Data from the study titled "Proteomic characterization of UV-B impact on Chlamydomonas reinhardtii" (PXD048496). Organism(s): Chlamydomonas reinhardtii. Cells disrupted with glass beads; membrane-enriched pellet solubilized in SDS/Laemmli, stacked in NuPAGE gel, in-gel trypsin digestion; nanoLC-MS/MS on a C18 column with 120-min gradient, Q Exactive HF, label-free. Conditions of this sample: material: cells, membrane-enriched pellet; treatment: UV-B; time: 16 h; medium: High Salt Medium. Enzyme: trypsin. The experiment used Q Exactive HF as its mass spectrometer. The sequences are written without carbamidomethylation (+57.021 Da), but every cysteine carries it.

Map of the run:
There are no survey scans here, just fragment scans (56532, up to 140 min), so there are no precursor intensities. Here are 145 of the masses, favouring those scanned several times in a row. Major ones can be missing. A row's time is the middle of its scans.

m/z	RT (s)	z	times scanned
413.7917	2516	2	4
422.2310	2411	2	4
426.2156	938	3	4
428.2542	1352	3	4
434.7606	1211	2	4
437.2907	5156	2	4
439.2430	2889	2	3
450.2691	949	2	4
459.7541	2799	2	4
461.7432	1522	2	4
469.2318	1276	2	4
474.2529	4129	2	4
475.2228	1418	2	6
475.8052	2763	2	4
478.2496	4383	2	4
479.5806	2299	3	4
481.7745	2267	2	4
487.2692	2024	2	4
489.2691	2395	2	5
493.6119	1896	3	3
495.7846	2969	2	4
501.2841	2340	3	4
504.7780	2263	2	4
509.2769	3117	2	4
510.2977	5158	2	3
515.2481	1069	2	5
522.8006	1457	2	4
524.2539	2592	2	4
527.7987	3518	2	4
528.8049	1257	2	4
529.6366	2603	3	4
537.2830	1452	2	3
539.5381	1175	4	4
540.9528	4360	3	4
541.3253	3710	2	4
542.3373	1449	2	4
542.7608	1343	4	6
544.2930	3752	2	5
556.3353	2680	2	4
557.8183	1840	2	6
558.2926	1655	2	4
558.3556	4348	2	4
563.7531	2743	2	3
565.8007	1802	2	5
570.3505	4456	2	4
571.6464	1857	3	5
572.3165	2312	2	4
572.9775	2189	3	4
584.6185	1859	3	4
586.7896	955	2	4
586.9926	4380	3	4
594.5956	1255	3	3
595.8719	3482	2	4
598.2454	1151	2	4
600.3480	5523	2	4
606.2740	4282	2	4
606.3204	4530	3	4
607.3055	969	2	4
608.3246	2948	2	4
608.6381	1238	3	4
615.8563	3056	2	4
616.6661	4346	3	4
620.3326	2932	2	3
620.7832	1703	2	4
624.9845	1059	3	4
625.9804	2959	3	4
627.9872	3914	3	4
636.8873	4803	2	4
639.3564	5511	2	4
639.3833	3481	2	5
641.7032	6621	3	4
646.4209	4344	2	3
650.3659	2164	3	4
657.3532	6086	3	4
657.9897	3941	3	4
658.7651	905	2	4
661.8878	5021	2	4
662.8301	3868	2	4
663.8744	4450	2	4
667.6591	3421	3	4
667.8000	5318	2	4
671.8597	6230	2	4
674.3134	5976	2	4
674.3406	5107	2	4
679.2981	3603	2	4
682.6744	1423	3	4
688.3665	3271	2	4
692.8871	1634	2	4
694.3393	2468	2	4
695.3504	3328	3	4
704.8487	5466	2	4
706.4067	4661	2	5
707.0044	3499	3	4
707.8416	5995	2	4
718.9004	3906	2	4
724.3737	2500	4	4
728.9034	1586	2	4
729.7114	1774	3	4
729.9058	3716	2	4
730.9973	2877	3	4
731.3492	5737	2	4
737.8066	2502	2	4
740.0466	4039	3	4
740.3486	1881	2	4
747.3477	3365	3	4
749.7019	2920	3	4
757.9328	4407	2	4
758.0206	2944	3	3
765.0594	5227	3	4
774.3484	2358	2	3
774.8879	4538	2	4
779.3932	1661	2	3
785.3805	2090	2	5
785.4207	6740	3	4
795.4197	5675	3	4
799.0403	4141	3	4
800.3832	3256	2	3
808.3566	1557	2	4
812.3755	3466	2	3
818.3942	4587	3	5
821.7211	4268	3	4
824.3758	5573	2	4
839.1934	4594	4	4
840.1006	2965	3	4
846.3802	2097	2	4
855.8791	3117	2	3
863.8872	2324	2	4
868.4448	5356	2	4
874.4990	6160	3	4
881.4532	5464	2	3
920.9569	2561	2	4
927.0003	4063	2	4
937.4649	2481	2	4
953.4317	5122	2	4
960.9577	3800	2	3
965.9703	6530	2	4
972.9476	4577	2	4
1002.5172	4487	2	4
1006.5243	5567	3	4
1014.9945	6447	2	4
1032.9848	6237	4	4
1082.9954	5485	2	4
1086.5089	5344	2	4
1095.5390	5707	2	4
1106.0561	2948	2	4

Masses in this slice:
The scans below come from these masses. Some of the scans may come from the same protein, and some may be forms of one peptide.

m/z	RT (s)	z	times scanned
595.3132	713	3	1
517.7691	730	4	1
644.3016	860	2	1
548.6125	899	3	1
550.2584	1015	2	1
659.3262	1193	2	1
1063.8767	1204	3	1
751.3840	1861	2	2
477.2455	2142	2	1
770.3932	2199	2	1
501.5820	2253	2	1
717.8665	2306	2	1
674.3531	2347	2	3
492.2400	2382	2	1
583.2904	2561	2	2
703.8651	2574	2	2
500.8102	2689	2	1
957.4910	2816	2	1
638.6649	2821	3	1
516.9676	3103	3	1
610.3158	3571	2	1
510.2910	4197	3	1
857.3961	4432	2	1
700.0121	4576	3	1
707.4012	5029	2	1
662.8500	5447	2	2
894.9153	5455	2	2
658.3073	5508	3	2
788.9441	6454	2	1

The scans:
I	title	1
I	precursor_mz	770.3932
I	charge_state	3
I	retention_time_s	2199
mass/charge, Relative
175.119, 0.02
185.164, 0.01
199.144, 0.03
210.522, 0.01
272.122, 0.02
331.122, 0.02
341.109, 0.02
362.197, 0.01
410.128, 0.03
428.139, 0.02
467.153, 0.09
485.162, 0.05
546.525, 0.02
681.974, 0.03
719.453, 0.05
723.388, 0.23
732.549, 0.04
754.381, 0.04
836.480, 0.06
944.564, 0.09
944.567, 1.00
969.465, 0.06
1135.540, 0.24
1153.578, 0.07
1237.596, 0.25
Proposed peptides:
#1 VVIVDTSNEIGGDGDIPHSGIGR via the M+2 peak - 60%
Protein: AAA+ ATPase domain-containing protein (CHLRE_16g676850v5, A0A2K3CVB9), if the peptide is right
Assignments: y1+ (175.119); y7+ (723.388); y7++ (362.197); y8+ (836.480); y13+ (1237.596); b2+ (199.144); internal SNE (331.122)

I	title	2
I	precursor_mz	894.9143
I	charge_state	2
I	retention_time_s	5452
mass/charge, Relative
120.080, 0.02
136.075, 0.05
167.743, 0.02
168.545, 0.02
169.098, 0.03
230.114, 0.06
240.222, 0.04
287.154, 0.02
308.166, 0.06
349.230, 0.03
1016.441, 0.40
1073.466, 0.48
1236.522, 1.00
Proposed peptides:
#1 [Gln->pyro-Glu]-QITQVYGFYEECLR - 60%
Protein: Serine/threonine-protein phosphatase (CHLRE_09g391023v5, A0A2K3DE67), if the peptide is right
Assignments: y7+ (1016.441); y8+ (1073.466); y9+ (1236.522); b3-H2O+ (308.166); internal TQ (230.114); immonium F (120.080); immonium Y (136.075)

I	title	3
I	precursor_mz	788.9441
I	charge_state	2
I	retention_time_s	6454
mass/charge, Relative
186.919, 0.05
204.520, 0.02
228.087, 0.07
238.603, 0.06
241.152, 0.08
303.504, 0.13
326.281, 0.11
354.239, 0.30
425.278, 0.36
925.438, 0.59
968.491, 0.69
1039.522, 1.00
Proposed peptides:
#1 [Formyl]-IVLALAGVTDAVNHR - 40%
Protein: RRM domain-containing protein (CHLRE_02g101950v5, A0A2K3E2C0), if the peptide is right
Assignments: y9+ (968.491); y10+ (1039.522); b2+ (241.152); b3+ (354.239); b4+ (425.278)

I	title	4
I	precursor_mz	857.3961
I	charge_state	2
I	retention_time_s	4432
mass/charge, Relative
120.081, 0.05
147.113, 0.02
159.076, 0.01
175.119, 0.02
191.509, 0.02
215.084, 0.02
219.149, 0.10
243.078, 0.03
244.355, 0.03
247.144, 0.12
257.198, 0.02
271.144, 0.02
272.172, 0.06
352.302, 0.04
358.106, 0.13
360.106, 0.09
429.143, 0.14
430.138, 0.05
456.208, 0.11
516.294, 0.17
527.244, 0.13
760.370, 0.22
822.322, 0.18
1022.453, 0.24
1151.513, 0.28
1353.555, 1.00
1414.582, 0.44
Proposed peptides:
#1 VFISDEFDEDLMPR via the M+1 peak - 99%
Protein: Heat shock protein 90C (HSP90C, Q66T67)
Assignments: y1+ (175.119); y2+ (272.172); y4+ (516.294); y6+ (760.370); y8+ (1022.453); y9+ (1151.513); y11+ (1353.555); b2+ (247.144); a2+ (219.149); internal DED (360.106); immonium F (120.081)

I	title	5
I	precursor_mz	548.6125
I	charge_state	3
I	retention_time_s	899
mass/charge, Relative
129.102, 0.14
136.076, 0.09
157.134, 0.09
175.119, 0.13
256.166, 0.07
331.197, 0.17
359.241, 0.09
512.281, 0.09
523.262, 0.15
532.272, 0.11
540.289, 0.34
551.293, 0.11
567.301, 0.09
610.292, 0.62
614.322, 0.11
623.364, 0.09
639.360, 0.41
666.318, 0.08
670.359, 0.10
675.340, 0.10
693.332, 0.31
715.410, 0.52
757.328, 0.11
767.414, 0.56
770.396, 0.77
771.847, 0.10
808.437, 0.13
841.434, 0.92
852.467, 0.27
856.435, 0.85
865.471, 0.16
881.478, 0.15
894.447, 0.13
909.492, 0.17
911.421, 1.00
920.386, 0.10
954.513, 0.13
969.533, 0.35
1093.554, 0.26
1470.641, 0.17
Proposed peptides:
#1 VLKPGGTAYM[Oxidation]SFSNR - 90%
Protein: Methyltransferase type 11 domain-containing protein (CHLRE_06g278236v5, A0A2K3DPB0)
Assignments: y1+ (175.119); y4+ (523.262); y5+ (610.292); y6+ (757.328); y7+ (920.386); y6-CH4SO+ (693.332); immonium Y (136.076)
Another precursor seems to contribute: VAGSEDDDHGALDIAR/3 at m/z 547.59, with y3+ (359.241); y7+ (715.410); y8+ (852.467); y14+ (1470.641)

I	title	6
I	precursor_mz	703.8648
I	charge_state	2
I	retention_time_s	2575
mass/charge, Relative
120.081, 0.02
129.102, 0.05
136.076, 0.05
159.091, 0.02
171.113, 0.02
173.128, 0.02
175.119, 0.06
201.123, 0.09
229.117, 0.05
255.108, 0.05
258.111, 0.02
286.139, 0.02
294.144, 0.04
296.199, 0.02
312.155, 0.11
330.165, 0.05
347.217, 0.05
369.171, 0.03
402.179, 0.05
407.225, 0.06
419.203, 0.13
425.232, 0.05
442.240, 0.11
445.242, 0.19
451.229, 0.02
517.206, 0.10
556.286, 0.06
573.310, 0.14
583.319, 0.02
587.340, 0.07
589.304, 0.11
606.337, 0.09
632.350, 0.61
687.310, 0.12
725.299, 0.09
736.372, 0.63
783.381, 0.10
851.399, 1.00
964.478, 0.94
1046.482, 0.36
Proposed peptides:
#1 EVTLLDYGAGNVR - 99%
Protein: Uncharacterized protein (CHLRE_11g481500v5, A0A2K3D8R8)
Assignments: y1+ (175.119); y6+ (573.310); y7+ (736.372); y8+ (851.399); y9+ (964.478); b2+ (229.117); b3+ (330.165); y6-NH3+ (556.286); b3-H2O+ (312.155); a2+ (201.123); immonium Y (136.076)

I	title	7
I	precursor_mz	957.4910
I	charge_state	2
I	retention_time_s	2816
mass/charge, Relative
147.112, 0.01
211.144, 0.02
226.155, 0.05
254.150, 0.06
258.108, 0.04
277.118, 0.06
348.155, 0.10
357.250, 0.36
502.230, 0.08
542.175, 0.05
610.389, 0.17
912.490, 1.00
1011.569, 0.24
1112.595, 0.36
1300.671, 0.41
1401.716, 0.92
Proposed peptides:
#1 AADVGVTGMTVPTASNPLGR - 90%
Protein: Plasma membrane ATPase (PMA2, Q93Z22)
Assignments: y9+ (912.490); y10+ (1011.569); y11+ (1112.595); y13+ (1300.671); y14+ (1401.716); b3+ (258.108); internal PL (211.144)

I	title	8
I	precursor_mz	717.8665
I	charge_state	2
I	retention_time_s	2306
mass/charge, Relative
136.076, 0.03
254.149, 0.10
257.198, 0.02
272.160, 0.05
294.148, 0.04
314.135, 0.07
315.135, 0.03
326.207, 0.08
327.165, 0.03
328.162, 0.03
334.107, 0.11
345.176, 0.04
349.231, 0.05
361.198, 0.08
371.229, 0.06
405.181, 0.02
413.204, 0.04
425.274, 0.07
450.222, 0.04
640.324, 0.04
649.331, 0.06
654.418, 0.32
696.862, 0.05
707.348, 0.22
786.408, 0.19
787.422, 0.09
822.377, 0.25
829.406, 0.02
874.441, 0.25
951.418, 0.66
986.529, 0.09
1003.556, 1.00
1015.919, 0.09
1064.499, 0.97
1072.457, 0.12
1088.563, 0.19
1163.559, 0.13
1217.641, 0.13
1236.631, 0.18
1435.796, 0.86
Proposed peptides:
#1 GTLVIEDSGIGMSR - 90%
Protein: Heat shock protein 90C (HSP90C, Q66T67)
Assignments: y7+ (707.348); y8+ (822.377); y9+ (951.418); y10+ (1064.499); y11+ (1163.559); b3+ (272.160); b4+ (371.229); y7-H2O++ (345.176); b3-H2O+ (254.149)

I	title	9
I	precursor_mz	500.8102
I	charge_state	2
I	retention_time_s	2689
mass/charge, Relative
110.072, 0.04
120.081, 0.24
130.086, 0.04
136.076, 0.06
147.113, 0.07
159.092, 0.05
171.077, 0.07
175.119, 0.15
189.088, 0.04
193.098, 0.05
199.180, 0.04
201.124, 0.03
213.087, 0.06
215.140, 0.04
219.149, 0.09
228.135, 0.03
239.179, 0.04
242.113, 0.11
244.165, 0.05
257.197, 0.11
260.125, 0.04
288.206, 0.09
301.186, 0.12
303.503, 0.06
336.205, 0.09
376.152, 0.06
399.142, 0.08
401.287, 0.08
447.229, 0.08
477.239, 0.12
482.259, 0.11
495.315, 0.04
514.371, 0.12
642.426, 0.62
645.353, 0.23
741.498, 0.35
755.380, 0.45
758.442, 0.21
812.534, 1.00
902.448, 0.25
Proposed peptides:
#1 STAVQLLLR - 99%
Protein: Uncharacterized protein (CHLRE_12g495500v5, A0A2K3D205)
Assignments: y1+ (175.119); y2+ (288.206); y3+ (401.287); y4+ (514.371); y5+ (642.426); y6+ (741.498); y7+ (812.534); b2+ (189.088); b3+ (260.125); b2-H2O+ (171.077); b3-H2O+ (242.113); internal VQ (228.135)

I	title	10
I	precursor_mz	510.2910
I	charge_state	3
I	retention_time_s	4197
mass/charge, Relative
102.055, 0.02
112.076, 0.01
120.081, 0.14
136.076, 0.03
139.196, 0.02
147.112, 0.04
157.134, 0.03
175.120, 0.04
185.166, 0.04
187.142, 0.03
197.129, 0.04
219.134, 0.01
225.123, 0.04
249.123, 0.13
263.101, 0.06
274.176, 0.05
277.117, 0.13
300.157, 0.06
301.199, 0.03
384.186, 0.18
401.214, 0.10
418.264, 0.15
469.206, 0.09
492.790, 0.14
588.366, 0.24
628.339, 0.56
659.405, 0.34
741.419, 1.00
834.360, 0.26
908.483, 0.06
Proposed peptides:
#1 GAADIVLTEAGLSAIK - 90%
Protein: Plasma membrane ATPase (PMA2, Q93Z22)
Assignments: y1+ (147.112); y4+ (418.264); y6+ (588.366); y7+ (659.405); b8+ (741.419); y10-H2O++ (492.790); internal ADI (300.157); immonium E (102.055)

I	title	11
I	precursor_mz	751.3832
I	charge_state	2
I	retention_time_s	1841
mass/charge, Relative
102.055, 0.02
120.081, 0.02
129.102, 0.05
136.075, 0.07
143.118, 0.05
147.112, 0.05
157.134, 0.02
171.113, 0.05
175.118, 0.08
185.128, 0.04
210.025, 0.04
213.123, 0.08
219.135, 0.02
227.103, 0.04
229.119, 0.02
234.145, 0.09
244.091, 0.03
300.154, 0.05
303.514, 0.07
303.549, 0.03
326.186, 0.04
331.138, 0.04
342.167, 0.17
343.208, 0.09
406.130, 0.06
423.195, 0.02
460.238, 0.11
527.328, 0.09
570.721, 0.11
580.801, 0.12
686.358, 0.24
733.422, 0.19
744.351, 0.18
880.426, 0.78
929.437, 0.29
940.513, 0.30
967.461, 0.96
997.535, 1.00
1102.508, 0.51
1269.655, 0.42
Proposed peptides:
#1 [Formyl]-LAEYGPNRLPESK - 85%
Protein: Plasma membrane ATPase (PMA2, Q93Z22)
Assignments: y1+ (147.112); y2+ (234.145); y4+ (460.238); y8+ (940.513); y9+ (997.535); y10++ (580.801); b2+ (213.123); b3+ (342.167); b8+ (929.437); y1-H2O+ (129.102); a2+ (185.128); immonium E (102.055); immonium Y (136.075)

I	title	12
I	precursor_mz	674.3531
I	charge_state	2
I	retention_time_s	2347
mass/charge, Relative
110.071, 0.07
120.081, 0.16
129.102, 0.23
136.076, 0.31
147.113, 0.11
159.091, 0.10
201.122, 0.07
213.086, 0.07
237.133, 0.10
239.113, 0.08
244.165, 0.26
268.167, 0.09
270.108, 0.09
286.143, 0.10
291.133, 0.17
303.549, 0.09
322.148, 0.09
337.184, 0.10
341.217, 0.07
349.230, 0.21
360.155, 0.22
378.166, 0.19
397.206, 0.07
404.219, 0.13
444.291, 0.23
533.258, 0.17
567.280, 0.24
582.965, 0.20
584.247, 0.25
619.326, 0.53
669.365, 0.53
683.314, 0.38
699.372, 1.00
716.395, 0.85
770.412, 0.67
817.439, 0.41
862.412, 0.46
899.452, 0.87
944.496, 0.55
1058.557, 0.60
Proposed peptides:
#1 [Formyl]-VYIEAYHTVPK - 85%
Protein: Channelopsin 1 (CHLRE_14g611300v5, A0A2K3CXC9)
Assignments: y1+ (147.113); y2+ (244.165); y8+ (944.496); b2+ (291.133); b3+ (404.219); b4+ (533.258); y1-H2O+ (129.102); immonium H (110.071); immonium Y (136.076)

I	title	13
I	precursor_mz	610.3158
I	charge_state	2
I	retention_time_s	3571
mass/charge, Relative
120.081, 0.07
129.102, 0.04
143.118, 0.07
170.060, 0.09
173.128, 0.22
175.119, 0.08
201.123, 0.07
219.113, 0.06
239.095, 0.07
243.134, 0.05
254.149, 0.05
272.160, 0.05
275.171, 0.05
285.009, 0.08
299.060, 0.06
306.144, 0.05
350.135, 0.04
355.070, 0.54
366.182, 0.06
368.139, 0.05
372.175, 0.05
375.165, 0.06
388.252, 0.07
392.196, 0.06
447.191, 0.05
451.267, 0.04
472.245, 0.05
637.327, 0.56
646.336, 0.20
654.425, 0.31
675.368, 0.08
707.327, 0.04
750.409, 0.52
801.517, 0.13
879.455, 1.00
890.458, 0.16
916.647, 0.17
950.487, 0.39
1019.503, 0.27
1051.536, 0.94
Proposed peptides:
#1 SIEMLEELAGK - 90%
Protein: Heat shock protein 90C (HSP90C, Q66T67)
Assignments: y3+ (275.171); y4+ (388.252); y6+ (646.336); y8+ (890.458); y9+ (1019.503); b2+ (201.123); y1-H2O+ (129.102); a2+ (173.128)

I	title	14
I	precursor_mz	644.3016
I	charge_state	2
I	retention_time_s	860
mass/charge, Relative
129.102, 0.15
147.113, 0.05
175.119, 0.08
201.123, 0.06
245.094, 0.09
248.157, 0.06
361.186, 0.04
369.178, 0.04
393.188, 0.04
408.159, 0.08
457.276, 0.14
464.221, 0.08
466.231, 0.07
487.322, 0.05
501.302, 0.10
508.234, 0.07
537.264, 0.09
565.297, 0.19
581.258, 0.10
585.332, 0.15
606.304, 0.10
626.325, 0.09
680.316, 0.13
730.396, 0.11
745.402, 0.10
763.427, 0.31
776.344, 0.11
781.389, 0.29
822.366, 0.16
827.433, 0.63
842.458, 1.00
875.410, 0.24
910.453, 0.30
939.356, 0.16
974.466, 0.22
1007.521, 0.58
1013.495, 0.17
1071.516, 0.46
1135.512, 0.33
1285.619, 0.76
Proposed peptides:
#1 TDPM[Oxidation]YVVM[Oxidation]ATK - 99%
Protein: Methyltransferase type 11 domain-containing protein (CHLRE_06g278236v5, A0A2K3DPB0)
Assignments: y1+ (147.113); y2+ (248.157); y4+ (466.231); y5+ (565.297); y7+ (827.433); y8+ (974.466); y9+ (1071.516); b7+ (822.366); y1-H2O+ (129.102); y5-CH4SO+ (501.302); y7-CH4SO+ (763.427); y9-CH4SO+ (1007.521); internal PM[Oxidation]Y (408.159)

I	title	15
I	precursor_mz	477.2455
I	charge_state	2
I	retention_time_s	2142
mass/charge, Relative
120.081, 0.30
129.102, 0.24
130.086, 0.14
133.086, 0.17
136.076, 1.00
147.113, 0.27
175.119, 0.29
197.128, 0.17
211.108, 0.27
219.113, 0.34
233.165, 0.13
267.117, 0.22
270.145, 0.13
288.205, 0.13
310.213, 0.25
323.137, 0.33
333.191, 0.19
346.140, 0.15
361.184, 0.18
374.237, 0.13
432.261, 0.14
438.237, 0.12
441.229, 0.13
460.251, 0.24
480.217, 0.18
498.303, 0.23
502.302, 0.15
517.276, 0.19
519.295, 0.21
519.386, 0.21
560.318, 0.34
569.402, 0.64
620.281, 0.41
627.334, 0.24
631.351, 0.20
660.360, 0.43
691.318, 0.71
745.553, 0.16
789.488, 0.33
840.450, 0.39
Proposed peptides:
#1 [Gln->pyro-Glu]-QPNAWNLK - 70%
Protein: Plasma membrane ATPase (PMA2, Q93Z22), if the peptide is right
Assignments: y1+ (147.113); y3+ (374.237); y4+ (560.318); y5+ (631.351); b3+ (323.137); y1-H2O+ (129.102); y1-NH3+ (130.086)

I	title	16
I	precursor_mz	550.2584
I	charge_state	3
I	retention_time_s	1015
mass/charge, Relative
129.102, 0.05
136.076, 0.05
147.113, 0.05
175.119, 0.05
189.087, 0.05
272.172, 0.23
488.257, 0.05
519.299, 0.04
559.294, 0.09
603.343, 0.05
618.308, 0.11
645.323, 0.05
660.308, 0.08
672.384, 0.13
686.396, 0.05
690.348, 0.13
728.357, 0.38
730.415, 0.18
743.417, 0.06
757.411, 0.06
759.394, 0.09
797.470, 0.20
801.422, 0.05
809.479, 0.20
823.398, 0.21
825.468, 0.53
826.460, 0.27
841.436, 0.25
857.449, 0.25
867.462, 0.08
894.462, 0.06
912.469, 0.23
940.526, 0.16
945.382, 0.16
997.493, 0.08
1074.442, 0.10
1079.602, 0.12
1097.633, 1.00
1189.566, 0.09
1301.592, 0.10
Proposed peptides:
#1 DTIEYCHGQGIEVK - 90%
Protein: Plasma membrane ATPase (PMA2, Q93Z22)
Assignments: y1+ (147.113); y7+ (730.415); y8+ (867.462); y11++ (660.308); y1-H2O+ (129.102); y11-H2O+ (1301.592); a2+ (189.087); immonium Y (136.076)

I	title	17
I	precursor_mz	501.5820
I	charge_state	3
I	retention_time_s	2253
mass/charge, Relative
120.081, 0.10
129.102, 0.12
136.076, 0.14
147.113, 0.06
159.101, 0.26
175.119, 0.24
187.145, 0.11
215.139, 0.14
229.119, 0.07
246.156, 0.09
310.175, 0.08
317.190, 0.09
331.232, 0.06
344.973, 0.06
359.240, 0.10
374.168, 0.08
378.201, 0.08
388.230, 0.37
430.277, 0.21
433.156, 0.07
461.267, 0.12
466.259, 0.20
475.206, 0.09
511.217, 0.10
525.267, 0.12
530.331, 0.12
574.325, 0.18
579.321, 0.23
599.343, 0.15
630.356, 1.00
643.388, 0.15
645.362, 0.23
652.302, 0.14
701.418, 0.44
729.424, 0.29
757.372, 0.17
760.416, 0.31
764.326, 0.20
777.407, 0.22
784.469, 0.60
Proposed peptides:
#1 TIYYMAADSVAAAR - 99%
Protein: Heat shock protein 90C (HSP90C, Q66T67)
Assignments: y1+ (175.119); y2+ (246.156); y3+ (317.190); y3++ (159.101); y4+ (388.230); y6+ (574.325); b2+ (215.139); b3+ (378.201); a2+ (187.145); immonium Y (136.076)

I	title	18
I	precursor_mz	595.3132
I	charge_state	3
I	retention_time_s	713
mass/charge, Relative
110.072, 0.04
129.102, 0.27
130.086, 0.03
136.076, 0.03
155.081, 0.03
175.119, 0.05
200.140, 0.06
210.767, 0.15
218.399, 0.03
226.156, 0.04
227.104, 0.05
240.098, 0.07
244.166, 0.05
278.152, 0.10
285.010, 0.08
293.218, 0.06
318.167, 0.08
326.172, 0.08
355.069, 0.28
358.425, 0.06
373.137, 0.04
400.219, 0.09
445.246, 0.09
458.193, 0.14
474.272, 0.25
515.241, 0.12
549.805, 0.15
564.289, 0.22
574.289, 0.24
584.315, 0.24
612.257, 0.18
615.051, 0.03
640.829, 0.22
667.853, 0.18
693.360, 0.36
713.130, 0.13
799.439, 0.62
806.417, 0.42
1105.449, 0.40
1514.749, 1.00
Proposed peptides:
#1 AKEAGEEAAKPVEPVMK - 90%
Protein: Heat shock protein 90C (HSP90C, Q66T67)
Assignments: y2+ (278.152); y4+ (474.272); y7+ (799.439); b2+ (200.140); b4+ (400.219); y1-H2O+ (129.102); y1-NH3+ (130.086)

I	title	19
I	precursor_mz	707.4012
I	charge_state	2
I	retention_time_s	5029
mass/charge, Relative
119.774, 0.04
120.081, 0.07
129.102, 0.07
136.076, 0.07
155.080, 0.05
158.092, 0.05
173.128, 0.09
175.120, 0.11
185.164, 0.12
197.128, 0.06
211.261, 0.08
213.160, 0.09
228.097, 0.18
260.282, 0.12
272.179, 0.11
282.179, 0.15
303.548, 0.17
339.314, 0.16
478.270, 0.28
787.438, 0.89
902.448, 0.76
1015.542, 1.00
Proposed peptides:
#1 VLSVLDEALEGIR - 90%
Protein: Dynein regulatory complex protein 10 (DRC10, A8J0N6)
Assignments: y1+ (175.120); y7+ (787.438); y8+ (902.448); y9+ (1015.542); b2+ (213.160); y1-NH3+ (158.092); b3-H2O+ (282.179); a2+ (185.164)

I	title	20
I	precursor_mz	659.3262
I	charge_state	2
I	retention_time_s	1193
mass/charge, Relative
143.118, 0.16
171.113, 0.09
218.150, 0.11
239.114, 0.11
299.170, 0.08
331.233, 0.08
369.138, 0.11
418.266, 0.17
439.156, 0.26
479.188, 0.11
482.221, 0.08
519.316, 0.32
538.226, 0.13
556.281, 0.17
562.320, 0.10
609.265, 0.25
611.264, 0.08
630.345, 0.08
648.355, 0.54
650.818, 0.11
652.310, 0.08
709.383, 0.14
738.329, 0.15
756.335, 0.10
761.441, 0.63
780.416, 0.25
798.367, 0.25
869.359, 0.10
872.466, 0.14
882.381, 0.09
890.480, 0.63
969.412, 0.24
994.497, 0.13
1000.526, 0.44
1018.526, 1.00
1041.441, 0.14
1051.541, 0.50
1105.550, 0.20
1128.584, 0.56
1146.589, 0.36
Proposed peptides:
#1 [Formyl]-HTGDVAFSGSAIK - 80%
#2 HT[Formyl]GDVAFSGSAIK - 5%
Protein: Plasma membrane ATPase (PMA2, Q93Z22)
Assignments, taking the likeliest candidate: y3+ (331.233); y4+ (418.266); y6+ (562.320); y7+ (709.383); y8+ (780.416); y11+ (1051.541); b4+ (439.156); b5+ (538.226); b6+ (609.265); b7+ (756.335); b7-H2O+ (738.329); b9-H2O+ (882.381); b10-H2O+ (969.412); a2+ (239.114); precursor-NH3++ (650.818)

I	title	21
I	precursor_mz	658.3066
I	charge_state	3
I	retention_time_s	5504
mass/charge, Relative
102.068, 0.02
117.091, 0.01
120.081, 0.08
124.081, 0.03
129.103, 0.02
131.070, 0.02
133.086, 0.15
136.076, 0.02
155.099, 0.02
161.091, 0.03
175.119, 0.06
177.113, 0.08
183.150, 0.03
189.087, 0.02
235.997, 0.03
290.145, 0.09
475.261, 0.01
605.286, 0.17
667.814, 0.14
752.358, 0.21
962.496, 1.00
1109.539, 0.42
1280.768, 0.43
Proposed peptides:
#1 TSFFEDHFPIFSLDDR - 90%
Protein: Plasma membrane ATPase (PMA2, Q93Z22)
Assignments: y1+ (175.119); y2+ (290.145); y5+ (605.286); y6+ (752.358); y8+ (962.496); b2+ (189.087); a2+ (161.091); immonium F (120.081)

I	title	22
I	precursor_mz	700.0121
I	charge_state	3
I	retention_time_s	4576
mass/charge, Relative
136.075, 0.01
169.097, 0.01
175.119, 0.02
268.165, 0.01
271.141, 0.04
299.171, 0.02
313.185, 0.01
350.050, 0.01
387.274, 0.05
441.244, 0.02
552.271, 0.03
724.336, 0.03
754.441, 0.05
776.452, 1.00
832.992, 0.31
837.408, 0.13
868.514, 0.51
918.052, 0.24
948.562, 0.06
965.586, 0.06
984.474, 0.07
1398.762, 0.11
Proposed peptides:
#1 IAGQAPDANYLFLGDYVDR - 90%
Protein: Serine/threonine-protein phosphatase (CHLRE_09g391023v5, A0A2K3DE67)
Assignments: y1+ (175.119); y4+ (552.271); y7+ (837.408); y8+ (984.474); b5+ (441.244); immonium Y (136.075)

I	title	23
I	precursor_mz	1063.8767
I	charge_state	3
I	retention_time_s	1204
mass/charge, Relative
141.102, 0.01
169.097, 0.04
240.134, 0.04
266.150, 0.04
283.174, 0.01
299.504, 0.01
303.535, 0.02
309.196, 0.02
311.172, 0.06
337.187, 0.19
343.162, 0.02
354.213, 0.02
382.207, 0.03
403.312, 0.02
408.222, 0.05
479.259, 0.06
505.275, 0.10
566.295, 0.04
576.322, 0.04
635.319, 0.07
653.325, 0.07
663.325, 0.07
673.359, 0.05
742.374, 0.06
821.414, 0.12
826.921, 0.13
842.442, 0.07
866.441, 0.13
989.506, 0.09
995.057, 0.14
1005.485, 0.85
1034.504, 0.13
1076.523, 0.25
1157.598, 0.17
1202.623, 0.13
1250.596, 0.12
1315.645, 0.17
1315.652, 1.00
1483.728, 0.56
Proposed peptides:
#1 AAAPAPAASSAPAPAPAPAPAPAPAAAPSSASVQDSK - 90%
Protein: Rhodanese domain-containing protein (CHLRE_05g247450v5, A0A2K3DS48)
Assignments: y6+ (663.325); y8+ (821.414); y10+ (1005.485); y11+ (1076.523); y14+ (1315.652); y16+ (1483.728); y16++ (742.374); b4+ (311.172); b5+ (382.207); b6+ (479.259); b11+ (866.441); b15+ (1202.623); a4+ (283.174); a5+ (354.213); internal AP-CO (141.102); internal AP (169.097); internal AAP (240.134); internal PAP (266.150); internal APAP (337.187); internal VQD (343.162); internal PAPAA (408.222); internal PAPAPA (505.275)

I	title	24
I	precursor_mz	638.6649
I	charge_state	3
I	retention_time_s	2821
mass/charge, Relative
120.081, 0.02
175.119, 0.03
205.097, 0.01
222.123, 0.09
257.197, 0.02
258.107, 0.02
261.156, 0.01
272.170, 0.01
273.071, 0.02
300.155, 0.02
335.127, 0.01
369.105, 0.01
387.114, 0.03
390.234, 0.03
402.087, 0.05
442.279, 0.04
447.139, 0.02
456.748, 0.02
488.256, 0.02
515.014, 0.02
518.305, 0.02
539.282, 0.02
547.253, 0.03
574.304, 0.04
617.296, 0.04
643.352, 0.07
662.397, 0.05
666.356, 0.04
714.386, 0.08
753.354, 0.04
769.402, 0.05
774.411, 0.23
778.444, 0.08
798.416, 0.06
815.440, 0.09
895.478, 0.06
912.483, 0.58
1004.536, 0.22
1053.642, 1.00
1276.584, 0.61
Proposed peptides:
#1 AADVGVTGMTVPTASNPLGR - 90%
Protein: Plasma membrane ATPase (PMA2, Q93Z22)
Assignments: y1+ (175.119); y4+ (442.279); y6+ (643.352); y7+ (714.386); y8+ (815.440); y9+ (912.483); y9++ (456.748); b3+ (258.107); y8-NH3+ (798.416); y9-NH3+ (895.478)

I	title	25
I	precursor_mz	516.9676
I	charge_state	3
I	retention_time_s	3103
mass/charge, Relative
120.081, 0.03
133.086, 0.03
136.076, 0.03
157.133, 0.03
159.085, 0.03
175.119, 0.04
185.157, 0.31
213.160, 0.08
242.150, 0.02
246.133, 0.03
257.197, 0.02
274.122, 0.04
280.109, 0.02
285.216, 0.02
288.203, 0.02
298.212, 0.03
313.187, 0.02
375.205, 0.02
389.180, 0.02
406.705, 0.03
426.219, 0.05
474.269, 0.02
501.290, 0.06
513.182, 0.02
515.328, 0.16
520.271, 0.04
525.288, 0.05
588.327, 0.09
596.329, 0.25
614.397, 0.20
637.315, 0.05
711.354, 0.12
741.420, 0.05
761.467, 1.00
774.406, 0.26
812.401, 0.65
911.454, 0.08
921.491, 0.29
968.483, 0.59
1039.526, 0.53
Proposed peptides:
#1 IVLALAGVTDAVNHR - 99%
Protein: RRM domain-containing protein (CHLRE_02g101950v5, A0A2K3E2C0)
Assignments: y1+ (175.119); y3+ (426.219); y4+ (525.288); y5+ (596.329); y6+ (711.354); y7+ (812.401); y7++ (406.705); y9+ (968.483); y10+ (1039.526); y10++ (520.271); b2+ (213.160); internal LAG (242.150); internal LAL (298.212); internal ALAG (313.187)
Another precursor seems to contribute: LCFVQVLR/2 at m/z 517.79, with b2+ (274.122); y2+ (288.203); y4+ (515.328); y5+ (614.397); y6+ (761.467); y7+ (921.491)

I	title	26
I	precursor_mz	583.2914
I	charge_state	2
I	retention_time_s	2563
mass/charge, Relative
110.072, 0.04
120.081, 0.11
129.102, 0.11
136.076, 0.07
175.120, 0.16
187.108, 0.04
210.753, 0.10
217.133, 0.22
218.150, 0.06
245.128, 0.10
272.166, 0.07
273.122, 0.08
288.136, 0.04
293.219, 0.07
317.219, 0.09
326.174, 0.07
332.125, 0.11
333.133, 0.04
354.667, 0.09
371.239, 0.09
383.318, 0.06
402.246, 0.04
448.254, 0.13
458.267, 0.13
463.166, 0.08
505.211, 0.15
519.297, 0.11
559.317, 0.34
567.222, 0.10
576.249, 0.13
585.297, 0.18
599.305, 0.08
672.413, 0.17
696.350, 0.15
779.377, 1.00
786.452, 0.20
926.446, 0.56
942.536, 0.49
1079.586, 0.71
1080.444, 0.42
Proposed peptides:
#1 AAPFMEAMVAK - 99%
Protein: Heat shock protein 90C (HSP90C, Q66T67)
Assignments: y2+ (218.150); y3+ (317.219); y4+ (448.254); y5+ (519.297); y7+ (779.377); y8+ (926.446); y1-H2O+ (129.102); internal MEA (332.125); internal MEAM (463.166); internal PFME (505.211); internal PFMEA (576.249); immonium F (120.081)

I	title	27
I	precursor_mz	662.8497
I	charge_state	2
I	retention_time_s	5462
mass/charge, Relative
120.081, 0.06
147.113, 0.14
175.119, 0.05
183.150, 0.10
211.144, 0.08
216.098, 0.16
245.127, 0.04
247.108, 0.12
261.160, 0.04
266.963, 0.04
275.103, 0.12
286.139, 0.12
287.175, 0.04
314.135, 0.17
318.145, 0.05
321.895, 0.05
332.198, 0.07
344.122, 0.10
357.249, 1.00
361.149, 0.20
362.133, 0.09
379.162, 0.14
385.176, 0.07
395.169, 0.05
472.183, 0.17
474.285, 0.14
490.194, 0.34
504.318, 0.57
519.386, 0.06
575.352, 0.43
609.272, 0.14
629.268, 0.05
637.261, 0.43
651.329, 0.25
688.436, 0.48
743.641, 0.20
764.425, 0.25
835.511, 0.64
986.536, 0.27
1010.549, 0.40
Proposed peptides:
#1 [Gln->pyro-Glu]-QYSQFIAFPIK - 99%
Protein: Heat shock protein 90C (HSP90C, Q66T67)
Assignments: y1+ (147.113); y3+ (357.249); y4+ (504.318); y5+ (575.352); y6+ (688.436); y7+ (835.511); b2+ (275.103); b3+ (362.133); b4+ (490.194); b5+ (637.261); b3-H2O+ (344.122); b4-H2O+ (472.183); a2+ (247.108); internal PI-CO (183.150); internal PI (211.144); internal SQ (216.098); internal FP (245.127); internal FI (261.160); internal FIA (332.198); internal YSQ-H2O (361.149); internal YSQ (379.162); immonium F (120.081)

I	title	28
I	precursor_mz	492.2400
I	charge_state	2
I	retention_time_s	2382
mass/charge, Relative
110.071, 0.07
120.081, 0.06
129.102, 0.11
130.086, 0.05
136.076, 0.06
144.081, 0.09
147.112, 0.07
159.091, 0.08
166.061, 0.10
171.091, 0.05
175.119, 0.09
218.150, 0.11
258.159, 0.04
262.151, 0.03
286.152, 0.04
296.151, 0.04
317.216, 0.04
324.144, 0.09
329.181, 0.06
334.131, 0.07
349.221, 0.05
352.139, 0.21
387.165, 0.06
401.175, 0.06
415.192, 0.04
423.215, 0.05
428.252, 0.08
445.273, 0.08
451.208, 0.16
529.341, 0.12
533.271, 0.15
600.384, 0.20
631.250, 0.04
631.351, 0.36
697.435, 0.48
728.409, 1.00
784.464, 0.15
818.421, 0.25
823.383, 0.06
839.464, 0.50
Proposed peptides:
#1 [Formyl]-HWVWEAK - 90%
Protein: Heat shock protein 90C (HSP90C, Q66T67)
Assignments: y1+ (147.112); y2+ (218.150); y4+ (533.271); y6+ (818.421); b1+ (166.061); b2+ (352.139); b3+ (451.208); y1-H2O+ (129.102); y1-NH3+ (130.086); y3-H2O+ (329.181); b2-H2O+ (334.131); a2+ (324.144); a3+ (423.215); internal WEA (387.165); immonium H (110.071); immonium W (159.091)

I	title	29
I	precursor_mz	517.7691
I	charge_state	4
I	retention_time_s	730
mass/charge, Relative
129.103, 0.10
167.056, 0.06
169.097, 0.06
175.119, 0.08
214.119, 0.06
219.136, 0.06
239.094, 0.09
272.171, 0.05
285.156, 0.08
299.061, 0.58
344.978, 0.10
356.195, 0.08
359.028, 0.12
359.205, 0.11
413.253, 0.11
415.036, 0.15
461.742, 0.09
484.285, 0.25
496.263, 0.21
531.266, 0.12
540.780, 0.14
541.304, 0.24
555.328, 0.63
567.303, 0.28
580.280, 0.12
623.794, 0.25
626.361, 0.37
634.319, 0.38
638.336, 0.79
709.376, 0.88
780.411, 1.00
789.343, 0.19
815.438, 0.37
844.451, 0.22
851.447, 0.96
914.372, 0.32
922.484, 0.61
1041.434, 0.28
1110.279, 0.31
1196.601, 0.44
Proposed peptides:
#1 KAAAAAAATSSSSAAAAAAAHSPR - 99%
Protein: Uncharacterized protein (CHLRE_11g481500v5, A0A2K3D8R8)
Assignments: y1+ (175.119); y2+ (272.171); y3+ (359.205); y4+ (496.263); y5+ (567.303); y6+ (638.336); y7+ (709.376); y8+ (780.411); y9+ (851.447); y10+ (922.484); y10++ (461.742); y12++ (540.780); b5+ (413.253); b6+ (484.285); b7+ (555.328); b8+ (626.361); internal AAA (214.119); internal AAAA (285.156)

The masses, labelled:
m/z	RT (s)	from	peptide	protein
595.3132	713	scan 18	AKEAGEEAAKPVEPVMK	HSP90C
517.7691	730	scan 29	KAAAAAAATSSSSAAAAAAAHSPR	Uncharacterized protein (A0A2K3D8R8)
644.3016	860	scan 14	TDPM[Oxidation]YVVM[Oxidation]ATK	Methyltransferase type 11 domain-containing protein (A0A2K3DPB0)
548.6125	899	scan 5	VLKPGGTAYM[Oxidation]SFSNR	Methyltransferase type 11 domain-containing protein (A0A2K3DPB0)
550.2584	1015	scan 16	DTIEYCHGQGIEVK	PMA2
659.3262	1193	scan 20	[Formyl]-HTGDVAFSGSAIK (site uncertain)	PMA2
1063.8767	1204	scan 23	AAAPAPAASSAPAPAPAPAPAPAPAAAPSSASVQDSK	Rhodanese domain-containing protein (A0A2K3DS48)
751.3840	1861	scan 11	[Formyl]-LAEYGPNRLPESK	PMA2
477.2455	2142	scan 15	[Gln->pyro-Glu]-QPNAWNLK (uncertain)	PMA2, if the peptide is right
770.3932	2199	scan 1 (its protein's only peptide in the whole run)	VVIVDTSNEIGGDGDIPHSGIGR via the M+2 peak (uncertain)	AAA+ ATPase domain-containing protein (A0A2K3CVB9), if the peptide is right (rests on one peptide)
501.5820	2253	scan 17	TIYYMAADSVAAAR	HSP90C
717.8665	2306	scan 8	GTLVIEDSGIGMSR	HSP90C
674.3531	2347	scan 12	[Formyl]-VYIEAYHTVPK	Channelopsin 1 (A0A2K3CXC9)
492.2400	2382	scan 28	[Formyl]-HWVWEAK	HSP90C
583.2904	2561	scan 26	AAPFMEAMVAK	HSP90C
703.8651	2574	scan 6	EVTLLDYGAGNVR	Uncharacterized protein (A0A2K3D8R8)
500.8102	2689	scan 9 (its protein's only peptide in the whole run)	STAVQLLLR	Uncharacterized protein (A0A2K3D205) (rests on one peptide)
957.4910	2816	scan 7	AADVGVTGMTVPTASNPLGR	PMA2
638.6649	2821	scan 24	AADVGVTGMTVPTASNPLGR	PMA2
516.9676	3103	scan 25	IVLALAGVTDAVNHR	RRM domain-containing protein (A0A2K3E2C0)
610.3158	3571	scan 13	SIEMLEELAGK	HSP90C
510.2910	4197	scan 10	GAADIVLTEAGLSAIK	PMA2
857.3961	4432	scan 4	VFISDEFDEDLMPR via the M+1 peak	HSP90C
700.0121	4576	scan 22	IAGQAPDANYLFLGDYVDR	Serine/threonine-protein phosphatase (A0A2K3DE67)
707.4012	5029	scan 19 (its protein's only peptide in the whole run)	VLSVLDEALEGIR	DRC10 (rests on one peptide)
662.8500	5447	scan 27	[Gln->pyro-Glu]-QYSQFIAFPIK	HSP90C
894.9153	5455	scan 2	[Gln->pyro-Glu]-QITQVYGFYEECLR (uncertain)	Serine/threonine-protein phosphatase (A0A2K3DE67), if the peptide is right
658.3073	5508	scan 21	TSFFEDHFPIFSLDDR	PMA2
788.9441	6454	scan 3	[Formyl]-IVLALAGVTDAVNHR (only a guess)	RRM domain-containing protein (A0A2K3E2C0), if the peptide is right

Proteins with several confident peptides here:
- Scans 4, 8, 13, 17, 18, 26, 27 and 28: 8 peptides of Heat shock protein 90C (HSP90C, Q66T67). These scans cover residues 150-163, 223-229, 274-284, 312-328, 418-431, 471-481 and 543-567 of its 810 residues.
- Scans 5 and 14: 2 peptides of Methyltransferase type 11 domain-containing protein (CHLRE_06g278236v5, A0A2K3DPB0). These scans cover residues 189-203 and 254-264 of its 266 residues.
- Scans 6 and 29: 2 peptides of Uncharacterized protein (CHLRE_11g481500v5, A0A2K3D8R8). These scans cover residues 43-55 and 145-168 of its 483 residues.
- Scans 7, 10, 11, 16, 20, 21 and 24: 6 peptides of Plasma membrane ATPase (PMA2, Q93Z22). These scans cover residues 49-61, 203-215, 511-524, 633-648, 753-768 and 990-1009 of its 1081 residues. Scan 15 may belong here too.